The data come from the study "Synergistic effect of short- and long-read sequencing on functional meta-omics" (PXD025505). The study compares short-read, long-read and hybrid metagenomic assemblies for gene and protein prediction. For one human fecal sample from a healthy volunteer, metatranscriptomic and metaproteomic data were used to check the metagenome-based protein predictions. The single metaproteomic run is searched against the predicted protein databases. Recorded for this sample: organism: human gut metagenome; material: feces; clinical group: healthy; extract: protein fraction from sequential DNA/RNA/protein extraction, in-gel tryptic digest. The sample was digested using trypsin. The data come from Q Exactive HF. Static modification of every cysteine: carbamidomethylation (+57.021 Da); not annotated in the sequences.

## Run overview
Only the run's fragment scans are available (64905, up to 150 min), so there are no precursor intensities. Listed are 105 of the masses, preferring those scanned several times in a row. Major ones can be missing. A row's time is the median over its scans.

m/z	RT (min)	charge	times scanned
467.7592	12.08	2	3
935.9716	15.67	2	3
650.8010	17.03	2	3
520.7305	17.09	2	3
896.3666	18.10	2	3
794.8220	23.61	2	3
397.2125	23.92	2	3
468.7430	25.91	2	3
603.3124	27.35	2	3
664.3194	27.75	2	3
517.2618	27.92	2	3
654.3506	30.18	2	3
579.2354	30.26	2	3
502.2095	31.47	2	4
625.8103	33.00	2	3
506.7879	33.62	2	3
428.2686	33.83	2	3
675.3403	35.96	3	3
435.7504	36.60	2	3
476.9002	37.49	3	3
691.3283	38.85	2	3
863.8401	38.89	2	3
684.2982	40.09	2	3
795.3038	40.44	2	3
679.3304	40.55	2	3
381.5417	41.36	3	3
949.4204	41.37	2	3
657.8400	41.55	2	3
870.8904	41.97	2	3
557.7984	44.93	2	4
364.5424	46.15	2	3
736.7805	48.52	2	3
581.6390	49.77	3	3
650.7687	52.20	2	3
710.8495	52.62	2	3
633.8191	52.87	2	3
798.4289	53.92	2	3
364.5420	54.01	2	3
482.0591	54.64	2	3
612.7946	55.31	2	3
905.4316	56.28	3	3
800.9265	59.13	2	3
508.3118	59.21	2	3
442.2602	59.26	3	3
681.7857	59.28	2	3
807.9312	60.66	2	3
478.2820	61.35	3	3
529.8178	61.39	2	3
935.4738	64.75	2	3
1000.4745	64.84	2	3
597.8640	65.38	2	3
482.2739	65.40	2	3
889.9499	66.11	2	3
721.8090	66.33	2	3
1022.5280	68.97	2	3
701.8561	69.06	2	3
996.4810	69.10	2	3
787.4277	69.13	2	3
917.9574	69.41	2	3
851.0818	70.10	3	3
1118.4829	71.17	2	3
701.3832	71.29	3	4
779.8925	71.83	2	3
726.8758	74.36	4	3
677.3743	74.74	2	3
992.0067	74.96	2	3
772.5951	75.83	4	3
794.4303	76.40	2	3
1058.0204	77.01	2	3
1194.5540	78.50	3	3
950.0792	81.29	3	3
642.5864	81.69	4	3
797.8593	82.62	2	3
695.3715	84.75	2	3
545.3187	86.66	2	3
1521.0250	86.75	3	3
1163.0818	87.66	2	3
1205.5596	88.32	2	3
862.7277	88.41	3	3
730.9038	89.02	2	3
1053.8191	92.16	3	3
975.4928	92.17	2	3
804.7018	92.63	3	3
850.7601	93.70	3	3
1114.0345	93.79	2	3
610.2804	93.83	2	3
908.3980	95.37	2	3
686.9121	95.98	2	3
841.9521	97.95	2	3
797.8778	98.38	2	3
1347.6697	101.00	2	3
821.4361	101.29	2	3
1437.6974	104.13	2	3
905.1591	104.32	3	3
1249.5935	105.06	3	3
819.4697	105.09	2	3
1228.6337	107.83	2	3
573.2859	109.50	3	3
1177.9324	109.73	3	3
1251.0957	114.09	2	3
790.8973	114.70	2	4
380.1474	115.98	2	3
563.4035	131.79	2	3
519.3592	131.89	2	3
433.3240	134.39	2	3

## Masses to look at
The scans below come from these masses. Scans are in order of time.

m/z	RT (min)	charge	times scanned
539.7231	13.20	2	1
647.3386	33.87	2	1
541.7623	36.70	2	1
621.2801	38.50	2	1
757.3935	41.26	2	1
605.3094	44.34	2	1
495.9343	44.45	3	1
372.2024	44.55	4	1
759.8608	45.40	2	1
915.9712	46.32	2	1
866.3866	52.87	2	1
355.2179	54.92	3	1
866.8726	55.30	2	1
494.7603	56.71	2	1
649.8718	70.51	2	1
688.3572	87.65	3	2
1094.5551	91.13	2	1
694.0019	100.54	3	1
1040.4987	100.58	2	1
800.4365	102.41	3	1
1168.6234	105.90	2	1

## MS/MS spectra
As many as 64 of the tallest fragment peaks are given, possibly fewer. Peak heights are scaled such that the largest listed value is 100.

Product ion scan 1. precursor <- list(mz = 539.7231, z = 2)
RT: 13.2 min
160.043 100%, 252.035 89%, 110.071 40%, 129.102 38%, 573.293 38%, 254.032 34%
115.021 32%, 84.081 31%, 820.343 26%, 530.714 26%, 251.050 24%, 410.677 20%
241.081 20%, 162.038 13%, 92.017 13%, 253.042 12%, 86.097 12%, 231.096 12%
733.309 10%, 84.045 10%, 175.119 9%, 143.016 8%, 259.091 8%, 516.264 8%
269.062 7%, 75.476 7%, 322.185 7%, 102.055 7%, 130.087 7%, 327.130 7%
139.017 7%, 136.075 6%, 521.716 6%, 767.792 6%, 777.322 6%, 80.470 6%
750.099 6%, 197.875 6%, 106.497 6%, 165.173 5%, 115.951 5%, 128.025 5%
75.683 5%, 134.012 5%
Rank 1: EESCGGHFR (high, 99%)
Fragment ions: 84.05 E-H2O immonium, 102.06 a1, 110.07 H immonium, 175.12 y1, 231.10 a2, 241.08 b2-H2O, 259.09 b2, 322.19 y2, 410.68 y7++, 516.26 y4, 530.71 precursor-H2O++, 573.29 y5, 733.31 y6, 820.34 y7

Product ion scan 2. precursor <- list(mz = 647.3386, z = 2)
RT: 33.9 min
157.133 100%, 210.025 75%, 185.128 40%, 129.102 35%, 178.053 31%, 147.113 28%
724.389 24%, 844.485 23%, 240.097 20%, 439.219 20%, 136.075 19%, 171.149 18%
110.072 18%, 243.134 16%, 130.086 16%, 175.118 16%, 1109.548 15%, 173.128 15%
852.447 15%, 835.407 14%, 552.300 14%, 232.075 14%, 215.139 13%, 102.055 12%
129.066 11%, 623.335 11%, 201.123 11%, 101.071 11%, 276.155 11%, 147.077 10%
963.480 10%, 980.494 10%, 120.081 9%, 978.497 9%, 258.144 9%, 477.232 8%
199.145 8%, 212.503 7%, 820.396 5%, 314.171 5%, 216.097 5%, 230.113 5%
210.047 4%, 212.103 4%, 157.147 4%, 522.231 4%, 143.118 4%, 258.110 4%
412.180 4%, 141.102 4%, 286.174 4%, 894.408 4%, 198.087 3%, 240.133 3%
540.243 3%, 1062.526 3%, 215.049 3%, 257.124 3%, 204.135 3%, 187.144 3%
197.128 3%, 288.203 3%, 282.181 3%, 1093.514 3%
Rank 1: AIEQQTALYEK (high, 99%)
Fragment ions: 101.07 Q immonium, 102.06 E immonium, 129.10 y1-H2O, 130.09 y1-NH3, 136.08 Y immonium, 147.11 y1, 157.13 a2, 185.13 b2, 212.10 int QT-H2O, 215.14 int IE-CO, 230.11 int QT, 240.10 int EQ-H2O, 243.13 int IE, 257.12 int QQ, 258.11 int EQ, 258.14 y2-H2O, 276.16 y2, 286.17 a3, 314.17 b3, 439.22 y3, 477.23 int ALYE, 552.30 y4, 623.34 y5, 724.39 y6, 852.45 y7, 963.48 y8-NH3, 1109.55 y9

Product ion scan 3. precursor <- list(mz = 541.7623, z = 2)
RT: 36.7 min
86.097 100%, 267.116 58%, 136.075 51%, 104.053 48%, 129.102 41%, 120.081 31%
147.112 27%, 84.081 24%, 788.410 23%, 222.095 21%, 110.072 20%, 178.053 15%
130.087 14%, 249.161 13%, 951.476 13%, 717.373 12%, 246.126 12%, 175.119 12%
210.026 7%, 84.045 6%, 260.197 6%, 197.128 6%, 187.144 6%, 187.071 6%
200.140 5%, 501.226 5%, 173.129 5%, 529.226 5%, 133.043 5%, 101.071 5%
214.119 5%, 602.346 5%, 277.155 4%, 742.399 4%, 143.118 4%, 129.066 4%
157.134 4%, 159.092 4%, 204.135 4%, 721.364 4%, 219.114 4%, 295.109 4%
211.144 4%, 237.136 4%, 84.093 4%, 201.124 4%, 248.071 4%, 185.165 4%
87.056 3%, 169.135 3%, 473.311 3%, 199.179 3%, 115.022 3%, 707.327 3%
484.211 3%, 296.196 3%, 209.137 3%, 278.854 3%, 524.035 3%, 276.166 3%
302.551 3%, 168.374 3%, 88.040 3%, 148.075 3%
Rank 1: MYADENVIK (high, 99%)
Fragment ions: 84.05 E-H2O immonium, 84.08 K-NH3 immonium, 86.10 L/I immonium, 87.06 N immonium, 88.04 D immonium, 104.05 M immonium, 129.10 y1-H2O, 130.09 y1-NH3, 136.08 Y immonium, 147.11 y1, 187.07 int AD, 214.12 int NV, 260.20 y2, 267.12 a2, 295.11 b2, 473.31 y4, 602.35 y5, 717.37 y6, 788.41 y7, 951.48 y8

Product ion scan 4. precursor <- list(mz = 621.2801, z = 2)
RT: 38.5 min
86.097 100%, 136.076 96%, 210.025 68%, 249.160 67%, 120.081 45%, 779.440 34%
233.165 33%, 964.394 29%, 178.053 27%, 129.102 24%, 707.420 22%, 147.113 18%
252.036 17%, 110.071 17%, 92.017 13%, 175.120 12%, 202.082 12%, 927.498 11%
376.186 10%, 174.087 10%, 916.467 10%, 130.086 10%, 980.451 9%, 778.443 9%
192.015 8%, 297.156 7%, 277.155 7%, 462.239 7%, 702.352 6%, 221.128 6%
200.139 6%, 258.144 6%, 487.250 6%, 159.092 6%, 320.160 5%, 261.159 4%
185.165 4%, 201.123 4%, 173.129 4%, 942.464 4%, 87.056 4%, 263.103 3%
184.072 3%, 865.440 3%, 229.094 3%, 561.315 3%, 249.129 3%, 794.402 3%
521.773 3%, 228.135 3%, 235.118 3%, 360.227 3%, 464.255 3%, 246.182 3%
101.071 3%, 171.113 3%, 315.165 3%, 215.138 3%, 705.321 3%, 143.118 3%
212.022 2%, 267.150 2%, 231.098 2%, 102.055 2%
Rank 1: YIGSDENWEK picked at isotope +1 (very low, 35%)
Fragment ions: 86.10 L/I immonium, 87.06 N immonium, 102.06 E immonium, 129.10 y1-H2O, 130.09 y1-NH3, 136.08 Y immonium, 143.12 int IG-CO, 147.11 y1, 159.09 W immonium, 171.11 int IG, 249.16 a2, 258.14 y2-H2O, 277.16 b2, 462.24 y3, 705.32 y5, 964.39 y8

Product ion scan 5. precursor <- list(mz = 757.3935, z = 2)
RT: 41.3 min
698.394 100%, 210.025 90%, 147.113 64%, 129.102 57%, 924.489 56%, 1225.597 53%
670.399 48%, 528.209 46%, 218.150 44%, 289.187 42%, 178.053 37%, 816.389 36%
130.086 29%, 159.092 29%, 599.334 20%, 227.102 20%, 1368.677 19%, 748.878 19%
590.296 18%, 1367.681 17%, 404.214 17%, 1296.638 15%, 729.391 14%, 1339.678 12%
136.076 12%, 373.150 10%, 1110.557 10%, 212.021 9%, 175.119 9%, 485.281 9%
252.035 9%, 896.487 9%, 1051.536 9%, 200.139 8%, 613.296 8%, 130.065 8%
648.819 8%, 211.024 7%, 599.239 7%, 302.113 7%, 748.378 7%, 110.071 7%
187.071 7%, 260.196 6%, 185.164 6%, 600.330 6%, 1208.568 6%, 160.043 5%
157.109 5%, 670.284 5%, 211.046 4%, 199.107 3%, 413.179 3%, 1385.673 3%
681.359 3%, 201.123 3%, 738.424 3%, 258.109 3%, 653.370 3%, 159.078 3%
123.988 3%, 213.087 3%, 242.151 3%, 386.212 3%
Rank 1: RGTAVNVPEWDAAK (high, 99%)
Fragment ions: 129.10 y1-H2O, 130.09 y1-NH3, 147.11 y1, 159.08 int GT, 159.09 W immonium, 187.07 int DA, 199.11 int PE-CO, 200.14 y2-H2O, 201.12 y2-NH3, 218.15 y2, 227.10 int PE, 258.11 int DAA, 289.19 y3, 302.11 int WD, 373.15 int WDA, 386.21 b4, 404.21 y4, 413.18 int PEW, 485.28 b5, 528.21 int PEWD, 590.30 y5, 599.33 b6, 613.30 b11++, 648.82 b12++, 670.28 int PEWDAA, 670.40 a7, 681.36 b7-NH3, 698.39 b7, 748.38 precursor-H2O++, 748.88 precursor-NH3++, 816.39 y7, 924.49 b9, 1110.56 b10, 1208.57 b11-NH3, 1225.60 b11, 1296.64 b12, 1339.68 y13-H2O, 1367.68 b13, 1368.68 b13 M+1

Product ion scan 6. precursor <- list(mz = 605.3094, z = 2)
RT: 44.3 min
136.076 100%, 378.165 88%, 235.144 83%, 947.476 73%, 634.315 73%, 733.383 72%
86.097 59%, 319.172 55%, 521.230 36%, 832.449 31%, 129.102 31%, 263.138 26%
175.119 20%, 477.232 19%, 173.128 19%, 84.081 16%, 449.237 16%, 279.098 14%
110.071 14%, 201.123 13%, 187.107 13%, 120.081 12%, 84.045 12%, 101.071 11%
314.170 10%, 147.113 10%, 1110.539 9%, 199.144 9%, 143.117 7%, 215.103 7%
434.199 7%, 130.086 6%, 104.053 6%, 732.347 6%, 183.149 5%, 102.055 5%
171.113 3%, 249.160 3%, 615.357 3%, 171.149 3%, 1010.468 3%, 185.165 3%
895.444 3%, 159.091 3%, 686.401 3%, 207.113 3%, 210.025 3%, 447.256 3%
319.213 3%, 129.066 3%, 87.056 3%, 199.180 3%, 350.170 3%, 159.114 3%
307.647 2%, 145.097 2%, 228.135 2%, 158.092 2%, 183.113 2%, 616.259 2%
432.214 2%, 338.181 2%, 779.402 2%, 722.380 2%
Rank 1: VYDVVISDGSR (high, 99%)
Fragment ions: 86.10 L/I immonium, 136.08 Y immonium, 158.09 y1-NH3, 171.15 int VV-CO, 173.13 int IS-CO, 175.12 y1, 183.11 int IS-H2O, 187.11 int DV-CO, 199.14 int VV, 201.12 int IS, 215.10 int DV, 235.14 a2, 263.14 b2, 279.10 int YD, 314.17 int DVV, 319.17 y3, 350.17 a3, 378.17 b3, 434.20 y4, 449.24 a4, 477.23 b4, 521.23 y5, 634.32 y6, 733.38 y7, 832.45 y8, 947.48 y9, 1110.54 y10

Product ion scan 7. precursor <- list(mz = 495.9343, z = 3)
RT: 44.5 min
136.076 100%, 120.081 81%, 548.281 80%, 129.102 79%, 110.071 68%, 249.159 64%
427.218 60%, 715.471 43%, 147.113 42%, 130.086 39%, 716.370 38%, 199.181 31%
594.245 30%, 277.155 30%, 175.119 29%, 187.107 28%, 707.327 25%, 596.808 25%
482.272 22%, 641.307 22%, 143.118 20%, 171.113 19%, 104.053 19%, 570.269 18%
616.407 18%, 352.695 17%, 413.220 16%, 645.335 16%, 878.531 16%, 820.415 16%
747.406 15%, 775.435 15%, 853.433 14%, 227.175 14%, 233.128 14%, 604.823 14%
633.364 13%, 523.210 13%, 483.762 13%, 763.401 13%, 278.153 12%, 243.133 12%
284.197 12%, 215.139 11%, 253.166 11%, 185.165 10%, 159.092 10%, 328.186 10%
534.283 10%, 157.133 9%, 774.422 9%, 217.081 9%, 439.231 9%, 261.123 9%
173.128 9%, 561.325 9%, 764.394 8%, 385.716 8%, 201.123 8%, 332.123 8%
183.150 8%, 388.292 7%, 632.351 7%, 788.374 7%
Rank 1: IRPDYAHIELMK (high, 99%)
Fragment ions: 104.05 M immonium, 110.07 H immonium, 129.10 y1-H2O, 130.09 y1-NH3, 136.08 Y immonium, 147.11 y1, 175.12 b3-H2O++, 215.14 int IE-CO, 233.13 b4-NH3++, 243.13 int IE, 253.17 b2-NH3, 261.12 y2-NH3, 278.15 y2, 385.72 y6++, 427.22 b7++, 482.27 b4, 483.76 b8++, 548.28 b9++, 604.82 b10++, 633.36 y5, 645.34 b5, 716.37 b6, 853.43 b7

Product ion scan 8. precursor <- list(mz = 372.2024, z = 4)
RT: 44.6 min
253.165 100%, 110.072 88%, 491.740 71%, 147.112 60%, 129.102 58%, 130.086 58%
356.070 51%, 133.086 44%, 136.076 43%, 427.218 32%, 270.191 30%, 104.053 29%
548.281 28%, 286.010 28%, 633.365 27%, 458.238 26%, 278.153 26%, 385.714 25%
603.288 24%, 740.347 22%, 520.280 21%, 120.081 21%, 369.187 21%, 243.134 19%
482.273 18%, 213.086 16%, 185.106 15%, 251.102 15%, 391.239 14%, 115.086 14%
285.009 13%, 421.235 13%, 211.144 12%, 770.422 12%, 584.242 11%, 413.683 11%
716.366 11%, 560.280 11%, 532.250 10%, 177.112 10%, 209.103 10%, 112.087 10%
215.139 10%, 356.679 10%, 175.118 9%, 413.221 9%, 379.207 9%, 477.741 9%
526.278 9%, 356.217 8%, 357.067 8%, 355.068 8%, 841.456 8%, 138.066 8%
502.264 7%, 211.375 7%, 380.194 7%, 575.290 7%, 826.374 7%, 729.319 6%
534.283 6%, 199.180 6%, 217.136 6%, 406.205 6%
Same neutral mass as scan 7, in a different charge state and at about the same time. Shared peaks include scan 7's b4, b6, b7++, b9++, y1, y2, y5 and y6++.
Rank 1: IRPDYAHIELMK (high, 99%)
Fragment ions: 104.05 M immonium, 110.07 H immonium, 112.09 R-NH3 immonium, 129.10 y1-H2O, 130.09 y1-NH3, 136.08 Y immonium, 147.11 y1, 175.12 b3-H2O++, 209.10 int AH, 213.09 int PD, 215.14 int IE-CO, 243.13 int IE, 253.17 b2-NH3, 270.19 b2, 278.15 y2, 356.22 int IEL, 369.19 int RPD, 380.19 int HIE, 385.71 y6++, 391.24 y3, 406.21 y10+++, 421.24 y7++, 427.22 b7++, 458.24 y11+++, 482.27 b4, 502.26 y4-H2O, 520.28 y4, 532.25 int RPDY, 548.28 b9++, 560.28 y9++, 584.24 int PDYAH, 633.37 y5, 716.37 b6, 770.42 y6, 841.46 y7

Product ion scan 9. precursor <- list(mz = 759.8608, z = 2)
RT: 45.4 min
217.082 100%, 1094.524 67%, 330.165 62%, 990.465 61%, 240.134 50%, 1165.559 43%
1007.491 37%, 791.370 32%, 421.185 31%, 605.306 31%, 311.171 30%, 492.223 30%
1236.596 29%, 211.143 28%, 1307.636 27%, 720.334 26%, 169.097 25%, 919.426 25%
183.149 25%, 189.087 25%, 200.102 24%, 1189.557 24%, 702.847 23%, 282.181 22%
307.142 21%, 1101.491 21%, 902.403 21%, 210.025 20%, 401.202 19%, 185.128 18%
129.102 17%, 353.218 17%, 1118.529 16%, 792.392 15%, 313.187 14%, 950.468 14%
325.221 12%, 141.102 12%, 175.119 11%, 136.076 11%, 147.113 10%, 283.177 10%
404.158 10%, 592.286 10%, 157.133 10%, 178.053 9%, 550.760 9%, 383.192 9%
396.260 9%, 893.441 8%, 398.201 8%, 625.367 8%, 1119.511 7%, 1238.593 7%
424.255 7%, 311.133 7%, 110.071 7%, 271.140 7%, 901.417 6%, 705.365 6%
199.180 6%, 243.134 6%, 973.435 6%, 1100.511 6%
Rank 1: SELAQAQADLANCK (fairly high, 90%)
Fragment ions: 129.10 y1-H2O, 147.11 y1, 157.13 int LA-CO, 185.13 int LA, 189.09 a2, 200.10 int AQ, 217.08 b2, 243.13 int EL, 271.14 int AQA, 307.14 y2, 313.19 int LAQ, 330.17 b3, 383.19 b4-H2O, 401.20 b4, 404.16 y3-NH3, 421.19 y3, 492.22 y4, 550.76 y10-H2O++, 605.31 y5, 720.33 y6, 791.37 y7, 901.42 y8-H2O, 902.40 y8-NH3, 919.43 y8, 973.44 y9-NH3, 990.47 y9, 1100.51 y10-H2O, 1101.49 y10-NH3, 1118.53 y10, 1189.56 y11

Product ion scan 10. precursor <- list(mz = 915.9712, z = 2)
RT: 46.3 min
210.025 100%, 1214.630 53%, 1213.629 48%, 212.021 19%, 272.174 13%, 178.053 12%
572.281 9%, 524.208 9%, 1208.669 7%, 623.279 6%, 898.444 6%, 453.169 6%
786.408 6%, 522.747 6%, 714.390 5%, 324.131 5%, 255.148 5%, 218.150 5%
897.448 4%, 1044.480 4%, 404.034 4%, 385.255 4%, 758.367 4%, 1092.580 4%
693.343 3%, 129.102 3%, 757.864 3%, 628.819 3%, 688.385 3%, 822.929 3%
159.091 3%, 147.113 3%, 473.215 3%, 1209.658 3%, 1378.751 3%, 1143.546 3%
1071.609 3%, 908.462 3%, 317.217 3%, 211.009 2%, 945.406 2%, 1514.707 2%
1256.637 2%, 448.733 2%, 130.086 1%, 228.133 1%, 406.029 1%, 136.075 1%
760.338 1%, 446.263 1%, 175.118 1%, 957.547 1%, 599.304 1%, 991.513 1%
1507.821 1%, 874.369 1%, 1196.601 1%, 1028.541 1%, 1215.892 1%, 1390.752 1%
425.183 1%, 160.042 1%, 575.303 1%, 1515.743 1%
Rank 1: DAHEAVHNAVVLEEVAK (high, 99%)
Fragment ions: 129.10 y1-H2O, 130.09 y1-NH3, 147.11 y1, 218.15 y2, 317.22 y3, 324.13 b3, 446.26 y4, 453.17 b4, 473.22 b9++, 522.75 b10++, 524.21 b5, 572.28 b11++, 575.30 y5, 623.28 b6, 628.82 b12++, 688.39 y6, 693.34 b13++, 757.86 b14++, 758.37 b14++ M+1, 760.34 b7, 822.93 y15++, 874.37 b8, 945.41 b9, 957.55 y9, 1044.48 b10, 1071.61 y10, 1143.55 b11, 1208.67 y11, 1256.64 b12, 1378.75 y13, 1507.82 y14, 1514.71 b14

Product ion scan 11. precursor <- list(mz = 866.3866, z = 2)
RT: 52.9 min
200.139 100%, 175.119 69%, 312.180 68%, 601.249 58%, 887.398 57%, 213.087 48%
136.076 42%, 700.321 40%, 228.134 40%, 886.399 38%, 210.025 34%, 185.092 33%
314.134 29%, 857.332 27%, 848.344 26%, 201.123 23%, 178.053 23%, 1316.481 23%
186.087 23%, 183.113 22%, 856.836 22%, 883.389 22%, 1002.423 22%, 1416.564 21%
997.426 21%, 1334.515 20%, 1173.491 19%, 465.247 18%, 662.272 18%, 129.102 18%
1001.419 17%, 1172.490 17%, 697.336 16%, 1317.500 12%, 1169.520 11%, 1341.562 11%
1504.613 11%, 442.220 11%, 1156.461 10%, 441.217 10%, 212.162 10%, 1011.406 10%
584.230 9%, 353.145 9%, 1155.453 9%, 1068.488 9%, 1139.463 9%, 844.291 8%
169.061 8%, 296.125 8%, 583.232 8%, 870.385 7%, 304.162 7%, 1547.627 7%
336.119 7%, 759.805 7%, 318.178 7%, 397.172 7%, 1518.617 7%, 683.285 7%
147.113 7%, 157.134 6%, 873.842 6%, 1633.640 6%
Rank 1: NIYGDTANGEMTFGNK (high, 99%)
Fragment ions: 129.10 y1-H2O, 136.08 Y immonium, 147.11 y1, 200.14 a2, 228.13 b2, 318.18 y3, 336.12 int YGD, 465.25 y4, 697.34 y6, 883.39 y8, 997.43 y9, 1068.49 y10, 1169.52 y11, 1341.56 y13, 1504.61 y14

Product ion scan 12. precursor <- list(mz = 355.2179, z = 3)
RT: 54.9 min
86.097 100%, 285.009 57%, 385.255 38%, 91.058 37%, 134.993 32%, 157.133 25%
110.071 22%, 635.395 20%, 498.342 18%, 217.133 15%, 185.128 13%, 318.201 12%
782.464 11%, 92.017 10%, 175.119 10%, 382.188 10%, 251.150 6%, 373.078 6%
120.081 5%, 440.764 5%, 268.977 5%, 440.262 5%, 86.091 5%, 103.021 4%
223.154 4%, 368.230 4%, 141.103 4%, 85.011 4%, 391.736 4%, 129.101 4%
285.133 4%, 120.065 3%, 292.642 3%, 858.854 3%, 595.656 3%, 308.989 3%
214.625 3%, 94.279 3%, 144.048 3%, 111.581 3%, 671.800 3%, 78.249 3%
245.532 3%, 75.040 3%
Rank 1: IAPFHLPIR (high, 99%)
Fragment ions: 86.10 L/I immonium, 110.07 H immonium, 120.08 F immonium, 157.13 a2, 175.12 y1, 185.13 b2, 223.15 int HL-CO, 251.15 int HL, 285.13 int FH, 318.20 y5++, 368.23 y3-NH3, 382.19 int PFH, 385.26 y3, 391.74 y6++, 440.26 y7++, 440.76 y7++ M+1, 498.34 y4, 635.40 y5, 782.46 y6

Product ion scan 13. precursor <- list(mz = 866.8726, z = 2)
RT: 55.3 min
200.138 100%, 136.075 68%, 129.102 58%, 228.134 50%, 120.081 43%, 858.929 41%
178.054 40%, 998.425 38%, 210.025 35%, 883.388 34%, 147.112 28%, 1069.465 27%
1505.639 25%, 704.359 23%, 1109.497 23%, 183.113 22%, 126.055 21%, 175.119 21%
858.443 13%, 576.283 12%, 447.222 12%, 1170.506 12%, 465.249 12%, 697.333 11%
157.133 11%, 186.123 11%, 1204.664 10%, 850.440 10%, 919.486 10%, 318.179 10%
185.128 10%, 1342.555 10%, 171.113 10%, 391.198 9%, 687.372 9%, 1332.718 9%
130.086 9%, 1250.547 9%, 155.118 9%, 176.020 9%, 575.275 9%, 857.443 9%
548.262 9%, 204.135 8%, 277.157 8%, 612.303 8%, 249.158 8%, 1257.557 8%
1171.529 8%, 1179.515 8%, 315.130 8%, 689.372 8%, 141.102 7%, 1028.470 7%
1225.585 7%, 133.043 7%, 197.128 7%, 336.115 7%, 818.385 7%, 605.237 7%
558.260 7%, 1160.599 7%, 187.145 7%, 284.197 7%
Against scan 11, this peptide measures about 0.97 Da heavier. Recurring here: scan 11's b2, y1, y3, y4, y6 and y8. Shifted by that mass: that scan's y10 to 1069.47, y11 to 1170.51, y13 to 1342.56.
Rank 1: NIYGDTAN[+0.9840]GEMTFGNK (high, 98%)
Fragment ions: 120.08 F immonium, 129.10 y1-H2O, 130.09 y1-NH3, 136.08 Y immonium, 147.11 y1, 200.14 a2, 228.13 b2, 249.16 int IY-CO, 277.16 int IY, 318.18 y3, 391.20 b3, 465.25 y4, 697.33 y6, 883.39 y8, 998.43 y9, 1069.47 y10, 1170.51 y11, 1342.56 y13, 1505.64 y14

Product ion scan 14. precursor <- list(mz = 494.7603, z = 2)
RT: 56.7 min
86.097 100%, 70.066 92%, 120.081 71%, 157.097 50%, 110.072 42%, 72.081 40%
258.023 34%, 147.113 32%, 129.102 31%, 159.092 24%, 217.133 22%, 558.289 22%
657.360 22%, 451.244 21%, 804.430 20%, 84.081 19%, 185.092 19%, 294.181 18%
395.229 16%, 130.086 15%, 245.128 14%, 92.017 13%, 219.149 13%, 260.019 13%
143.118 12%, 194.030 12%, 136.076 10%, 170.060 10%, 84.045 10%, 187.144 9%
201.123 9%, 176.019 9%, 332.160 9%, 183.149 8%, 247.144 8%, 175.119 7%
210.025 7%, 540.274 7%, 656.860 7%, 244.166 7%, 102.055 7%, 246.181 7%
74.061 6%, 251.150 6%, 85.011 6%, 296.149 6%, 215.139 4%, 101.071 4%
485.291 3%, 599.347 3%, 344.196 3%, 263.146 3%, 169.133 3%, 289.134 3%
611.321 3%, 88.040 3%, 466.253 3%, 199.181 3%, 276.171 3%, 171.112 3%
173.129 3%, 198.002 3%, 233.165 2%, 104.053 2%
Rank 1: SPFVYTFK (high, 99%)
Fragment ions: 70.07 P immonium, 72.08 V immonium, 74.06 T immonium, 84.08 K-NH3 immonium, 120.08 F immonium, 129.10 y1-H2O, 130.09 y1-NH3, 136.08 Y immonium, 147.11 y1, 157.10 a2, 185.09 b2, 217.13 int PF-CO, 219.15 int FV-CO, 245.13 int PF, 247.14 int FV, 276.17 y2-H2O, 294.18 y2, 332.16 b3, 344.20 int PFV, 395.23 y3, 451.24 y7++, 558.29 y4, 657.36 y5, 804.43 y6

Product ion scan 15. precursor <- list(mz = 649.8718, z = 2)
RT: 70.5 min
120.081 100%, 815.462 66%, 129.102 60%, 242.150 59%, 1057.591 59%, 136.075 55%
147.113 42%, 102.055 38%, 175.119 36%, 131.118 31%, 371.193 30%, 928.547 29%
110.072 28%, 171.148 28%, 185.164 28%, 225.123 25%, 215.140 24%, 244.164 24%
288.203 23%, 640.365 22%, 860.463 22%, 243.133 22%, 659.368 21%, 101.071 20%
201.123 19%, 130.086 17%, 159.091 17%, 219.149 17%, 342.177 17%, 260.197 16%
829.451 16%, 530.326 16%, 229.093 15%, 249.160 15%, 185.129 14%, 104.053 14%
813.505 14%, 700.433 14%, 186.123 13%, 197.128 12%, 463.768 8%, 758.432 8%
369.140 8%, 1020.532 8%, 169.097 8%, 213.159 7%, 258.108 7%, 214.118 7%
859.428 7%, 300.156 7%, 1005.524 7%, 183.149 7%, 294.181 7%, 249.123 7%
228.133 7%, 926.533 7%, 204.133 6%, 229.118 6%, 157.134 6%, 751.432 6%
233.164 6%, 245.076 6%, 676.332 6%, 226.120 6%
Rank 1: LQELGVELEIR (high, 99%)
Fragment ions: 101.07 Q immonium, 102.06 E immonium, 175.12 y1, 225.12 b2-NH3, 242.15 b2, 288.20 y2, 300.16 int ELG, 371.19 b3, 530.33 y4, 640.37 b6, 659.37 y5, 758.43 y6, 815.46 y7, 928.55 y8, 1057.59 y9

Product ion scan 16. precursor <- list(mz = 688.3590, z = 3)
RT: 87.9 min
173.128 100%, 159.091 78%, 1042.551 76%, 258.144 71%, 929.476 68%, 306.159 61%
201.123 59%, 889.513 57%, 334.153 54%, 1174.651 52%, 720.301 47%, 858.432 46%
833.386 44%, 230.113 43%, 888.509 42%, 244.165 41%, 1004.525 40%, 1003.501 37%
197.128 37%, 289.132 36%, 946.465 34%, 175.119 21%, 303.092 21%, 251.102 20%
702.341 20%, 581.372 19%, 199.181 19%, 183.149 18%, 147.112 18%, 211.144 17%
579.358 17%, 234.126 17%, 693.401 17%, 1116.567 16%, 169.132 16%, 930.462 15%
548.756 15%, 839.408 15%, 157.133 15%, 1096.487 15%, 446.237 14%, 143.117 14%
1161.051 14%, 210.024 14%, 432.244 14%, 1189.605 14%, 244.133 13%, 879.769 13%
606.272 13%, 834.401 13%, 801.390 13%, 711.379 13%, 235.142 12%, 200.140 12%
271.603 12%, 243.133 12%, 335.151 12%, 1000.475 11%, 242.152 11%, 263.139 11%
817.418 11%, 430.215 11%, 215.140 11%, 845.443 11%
Rank 1: not identified

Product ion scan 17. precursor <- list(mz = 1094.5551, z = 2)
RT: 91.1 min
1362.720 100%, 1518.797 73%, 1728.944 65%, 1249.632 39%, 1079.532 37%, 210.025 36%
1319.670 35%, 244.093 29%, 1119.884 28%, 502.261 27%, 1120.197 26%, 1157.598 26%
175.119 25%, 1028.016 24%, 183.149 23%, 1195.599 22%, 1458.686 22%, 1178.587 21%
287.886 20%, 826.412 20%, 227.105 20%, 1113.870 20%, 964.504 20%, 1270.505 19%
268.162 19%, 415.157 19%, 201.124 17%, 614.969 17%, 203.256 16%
Rank 1: NEDTPIGVLAVDSIYTPVER (fairly high, 90%)
Fragment ions: 175.12 y1, 201.12 int SI, 244.09 b2, 268.16 int PIG, 964.50 y8, 1079.53 y9, 1178.59 y10, 1249.63 y11, 1362.72 y12, 1518.80 y14, 1728.94 y16

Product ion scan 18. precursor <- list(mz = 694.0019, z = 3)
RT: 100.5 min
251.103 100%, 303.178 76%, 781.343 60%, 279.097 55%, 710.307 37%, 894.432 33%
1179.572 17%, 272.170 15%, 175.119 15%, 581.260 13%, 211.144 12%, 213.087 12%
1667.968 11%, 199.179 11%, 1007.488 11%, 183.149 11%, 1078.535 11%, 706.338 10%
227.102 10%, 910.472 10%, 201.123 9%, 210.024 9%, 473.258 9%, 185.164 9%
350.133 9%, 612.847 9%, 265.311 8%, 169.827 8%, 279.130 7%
Rank 1: DYAPDPELTALLAEYDQR (high, 99%)
Fragment ions: 175.12 y1, 213.09 int PD, 227.10 int PE, 251.10 a2, 279.10 b2, 303.18 y2, 350.13 b3, 581.26 y4, 710.31 y5, 781.34 y6, 894.43 y7, 1078.54 y9, 1179.57 y10

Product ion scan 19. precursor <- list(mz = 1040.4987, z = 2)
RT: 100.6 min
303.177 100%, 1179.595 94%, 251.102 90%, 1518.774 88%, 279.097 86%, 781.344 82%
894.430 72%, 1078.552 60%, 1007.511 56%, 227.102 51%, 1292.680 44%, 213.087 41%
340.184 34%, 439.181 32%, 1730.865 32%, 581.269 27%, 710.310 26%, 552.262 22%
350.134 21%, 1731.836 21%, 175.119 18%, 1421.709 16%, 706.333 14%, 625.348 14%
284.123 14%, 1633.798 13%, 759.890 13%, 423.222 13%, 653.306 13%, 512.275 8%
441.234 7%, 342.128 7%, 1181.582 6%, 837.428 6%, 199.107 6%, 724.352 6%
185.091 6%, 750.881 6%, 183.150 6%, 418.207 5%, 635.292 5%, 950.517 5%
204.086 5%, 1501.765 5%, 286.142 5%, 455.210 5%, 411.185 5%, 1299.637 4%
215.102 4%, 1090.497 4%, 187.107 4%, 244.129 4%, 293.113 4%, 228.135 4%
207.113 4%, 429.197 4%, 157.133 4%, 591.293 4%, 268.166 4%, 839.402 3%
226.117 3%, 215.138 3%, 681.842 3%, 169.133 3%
Same neutral mass as scan 18, at another charge and at about the same time. Shared peaks include that scan's y1, y2, y4, y5, y6, y7, y9 and y10.
Rank 1: DYAPDPELTALLAEYDQR (high, 99%)
Fragment ions: 175.12 y1, 185.09 int PD-CO, 199.11 int PE-CO, 213.09 int PD, 215.14 int LT, 227.10 int PE, 251.10 a2, 279.10 b2, 284.12 int APD, 293.11 int EY, 303.18 y2, 340.18 int PEL, 342.13 int DPE, 350.13 b3, 418.21 y3, 439.18 int PDPE, 441.23 int PELT, 455.21 int DPEL, 552.26 int PDPEL, 581.27 y4, 710.31 y5, 750.88 y13-H2O++, 759.89 y13++, 781.34 y6, 894.43 y7, 1007.51 y8, 1078.55 y9, 1179.60 y10, 1292.68 y11, 1299.64 b12, 1421.71 y12, 1501.77 y13-NH3, 1518.77 y13, 1633.80 y14, 1730.87 y15

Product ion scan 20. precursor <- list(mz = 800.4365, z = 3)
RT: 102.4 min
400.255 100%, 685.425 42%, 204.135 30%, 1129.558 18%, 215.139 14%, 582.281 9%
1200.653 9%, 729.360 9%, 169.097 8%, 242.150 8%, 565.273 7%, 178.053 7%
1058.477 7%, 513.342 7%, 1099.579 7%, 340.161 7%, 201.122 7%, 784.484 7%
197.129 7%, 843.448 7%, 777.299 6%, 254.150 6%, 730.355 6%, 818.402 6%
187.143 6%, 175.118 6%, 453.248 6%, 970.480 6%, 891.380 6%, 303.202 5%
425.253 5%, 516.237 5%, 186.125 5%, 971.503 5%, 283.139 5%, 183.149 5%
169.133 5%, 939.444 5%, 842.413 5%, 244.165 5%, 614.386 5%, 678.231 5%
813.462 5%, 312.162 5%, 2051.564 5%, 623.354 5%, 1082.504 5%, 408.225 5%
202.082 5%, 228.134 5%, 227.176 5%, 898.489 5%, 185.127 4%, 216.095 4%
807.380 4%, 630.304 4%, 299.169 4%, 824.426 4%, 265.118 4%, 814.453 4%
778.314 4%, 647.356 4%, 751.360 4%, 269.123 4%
Rank 1: GPNALEFLQQVTSNNVATLPVGK picked at isotope +2 (fairly high, 95%)
Fragment ions: 169.13 int PV-CO, 185.13 int AL, 186.13 y2-H2O, 187.14 int TL-CO, 197.13 int PV, 201.12 int VT, 202.08 int SN, 204.14 y2, 215.14 int TL, 228.13 int QV, 242.15 int LQ, 254.15 int PVG, 269.12 b3, 283.14 int PNA, 299.17 int NAL, 303.20 y3, 340.16 b4, 400.26 y4, 425.25 a5, 453.25 b5, 513.34 y5, 582.28 b6, 614.39 y6, 685.43 y7, 729.36 b7, 784.48 y8, 824.43 b8-H2O, 1200.65 y12

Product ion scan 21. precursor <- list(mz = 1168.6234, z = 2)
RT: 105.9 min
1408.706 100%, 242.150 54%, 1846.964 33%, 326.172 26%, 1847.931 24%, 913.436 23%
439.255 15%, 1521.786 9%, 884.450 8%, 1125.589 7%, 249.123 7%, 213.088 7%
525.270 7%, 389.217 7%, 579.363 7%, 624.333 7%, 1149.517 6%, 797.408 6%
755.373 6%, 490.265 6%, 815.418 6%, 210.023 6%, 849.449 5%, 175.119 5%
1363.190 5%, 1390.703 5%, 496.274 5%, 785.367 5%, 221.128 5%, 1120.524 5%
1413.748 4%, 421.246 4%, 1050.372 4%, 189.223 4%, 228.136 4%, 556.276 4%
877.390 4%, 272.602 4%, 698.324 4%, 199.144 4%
Rank 1: IQFTPDLLPADVIGTMVYSQK (fairly high, 90%)
Fragment ions: 213.09 int PD, 221.13 int FT-CO, 242.15 b2, 249.12 int FT, 326.17 int PDL, 389.22 b3, 439.26 int PDLL, 490.27 b4, 496.27 int PADVI, 525.27 y4, 624.33 y5, 755.37 y6, 797.41 b7-H2O, 815.42 b7, 913.44 y8, 1125.59 y10, 1390.70 y13-H2O, 1408.71 y13, 1521.79 y14, 1846.96 y17

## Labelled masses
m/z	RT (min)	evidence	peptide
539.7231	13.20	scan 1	EESCGGHFR
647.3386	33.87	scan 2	AIEQQTALYEK
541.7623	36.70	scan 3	MYADENVIK
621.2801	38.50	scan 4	YIGSDENWEK picked at isotope +1 (only a guess)
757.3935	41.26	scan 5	RGTAVNVPEWDAAK
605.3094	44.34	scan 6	VYDVVISDGSR
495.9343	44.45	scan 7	IRPDYAHIELMK
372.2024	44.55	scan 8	IRPDYAHIELMK
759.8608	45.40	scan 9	SELAQAQADLANCK
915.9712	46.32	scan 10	DAHEAVHNAVVLEEVAK
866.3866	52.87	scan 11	NIYGDTANGEMTFGNK
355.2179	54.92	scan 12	IAPFHLPIR
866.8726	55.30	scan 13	NIYGDTAN[+0.9840]GEMTFGNK
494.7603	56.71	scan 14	SPFVYTFK
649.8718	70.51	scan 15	LQELGVELEIR
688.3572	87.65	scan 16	not assigned
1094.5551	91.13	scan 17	NEDTPIGVLAVDSIYTPVER
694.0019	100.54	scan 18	DYAPDPELTALLAEYDQR
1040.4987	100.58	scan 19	DYAPDPELTALLAEYDQR
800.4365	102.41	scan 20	GPNALEFLQQVTSNNVATLPVGK picked at isotope +2
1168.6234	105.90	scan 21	IQFTPDLLPADVIGTMVYSQK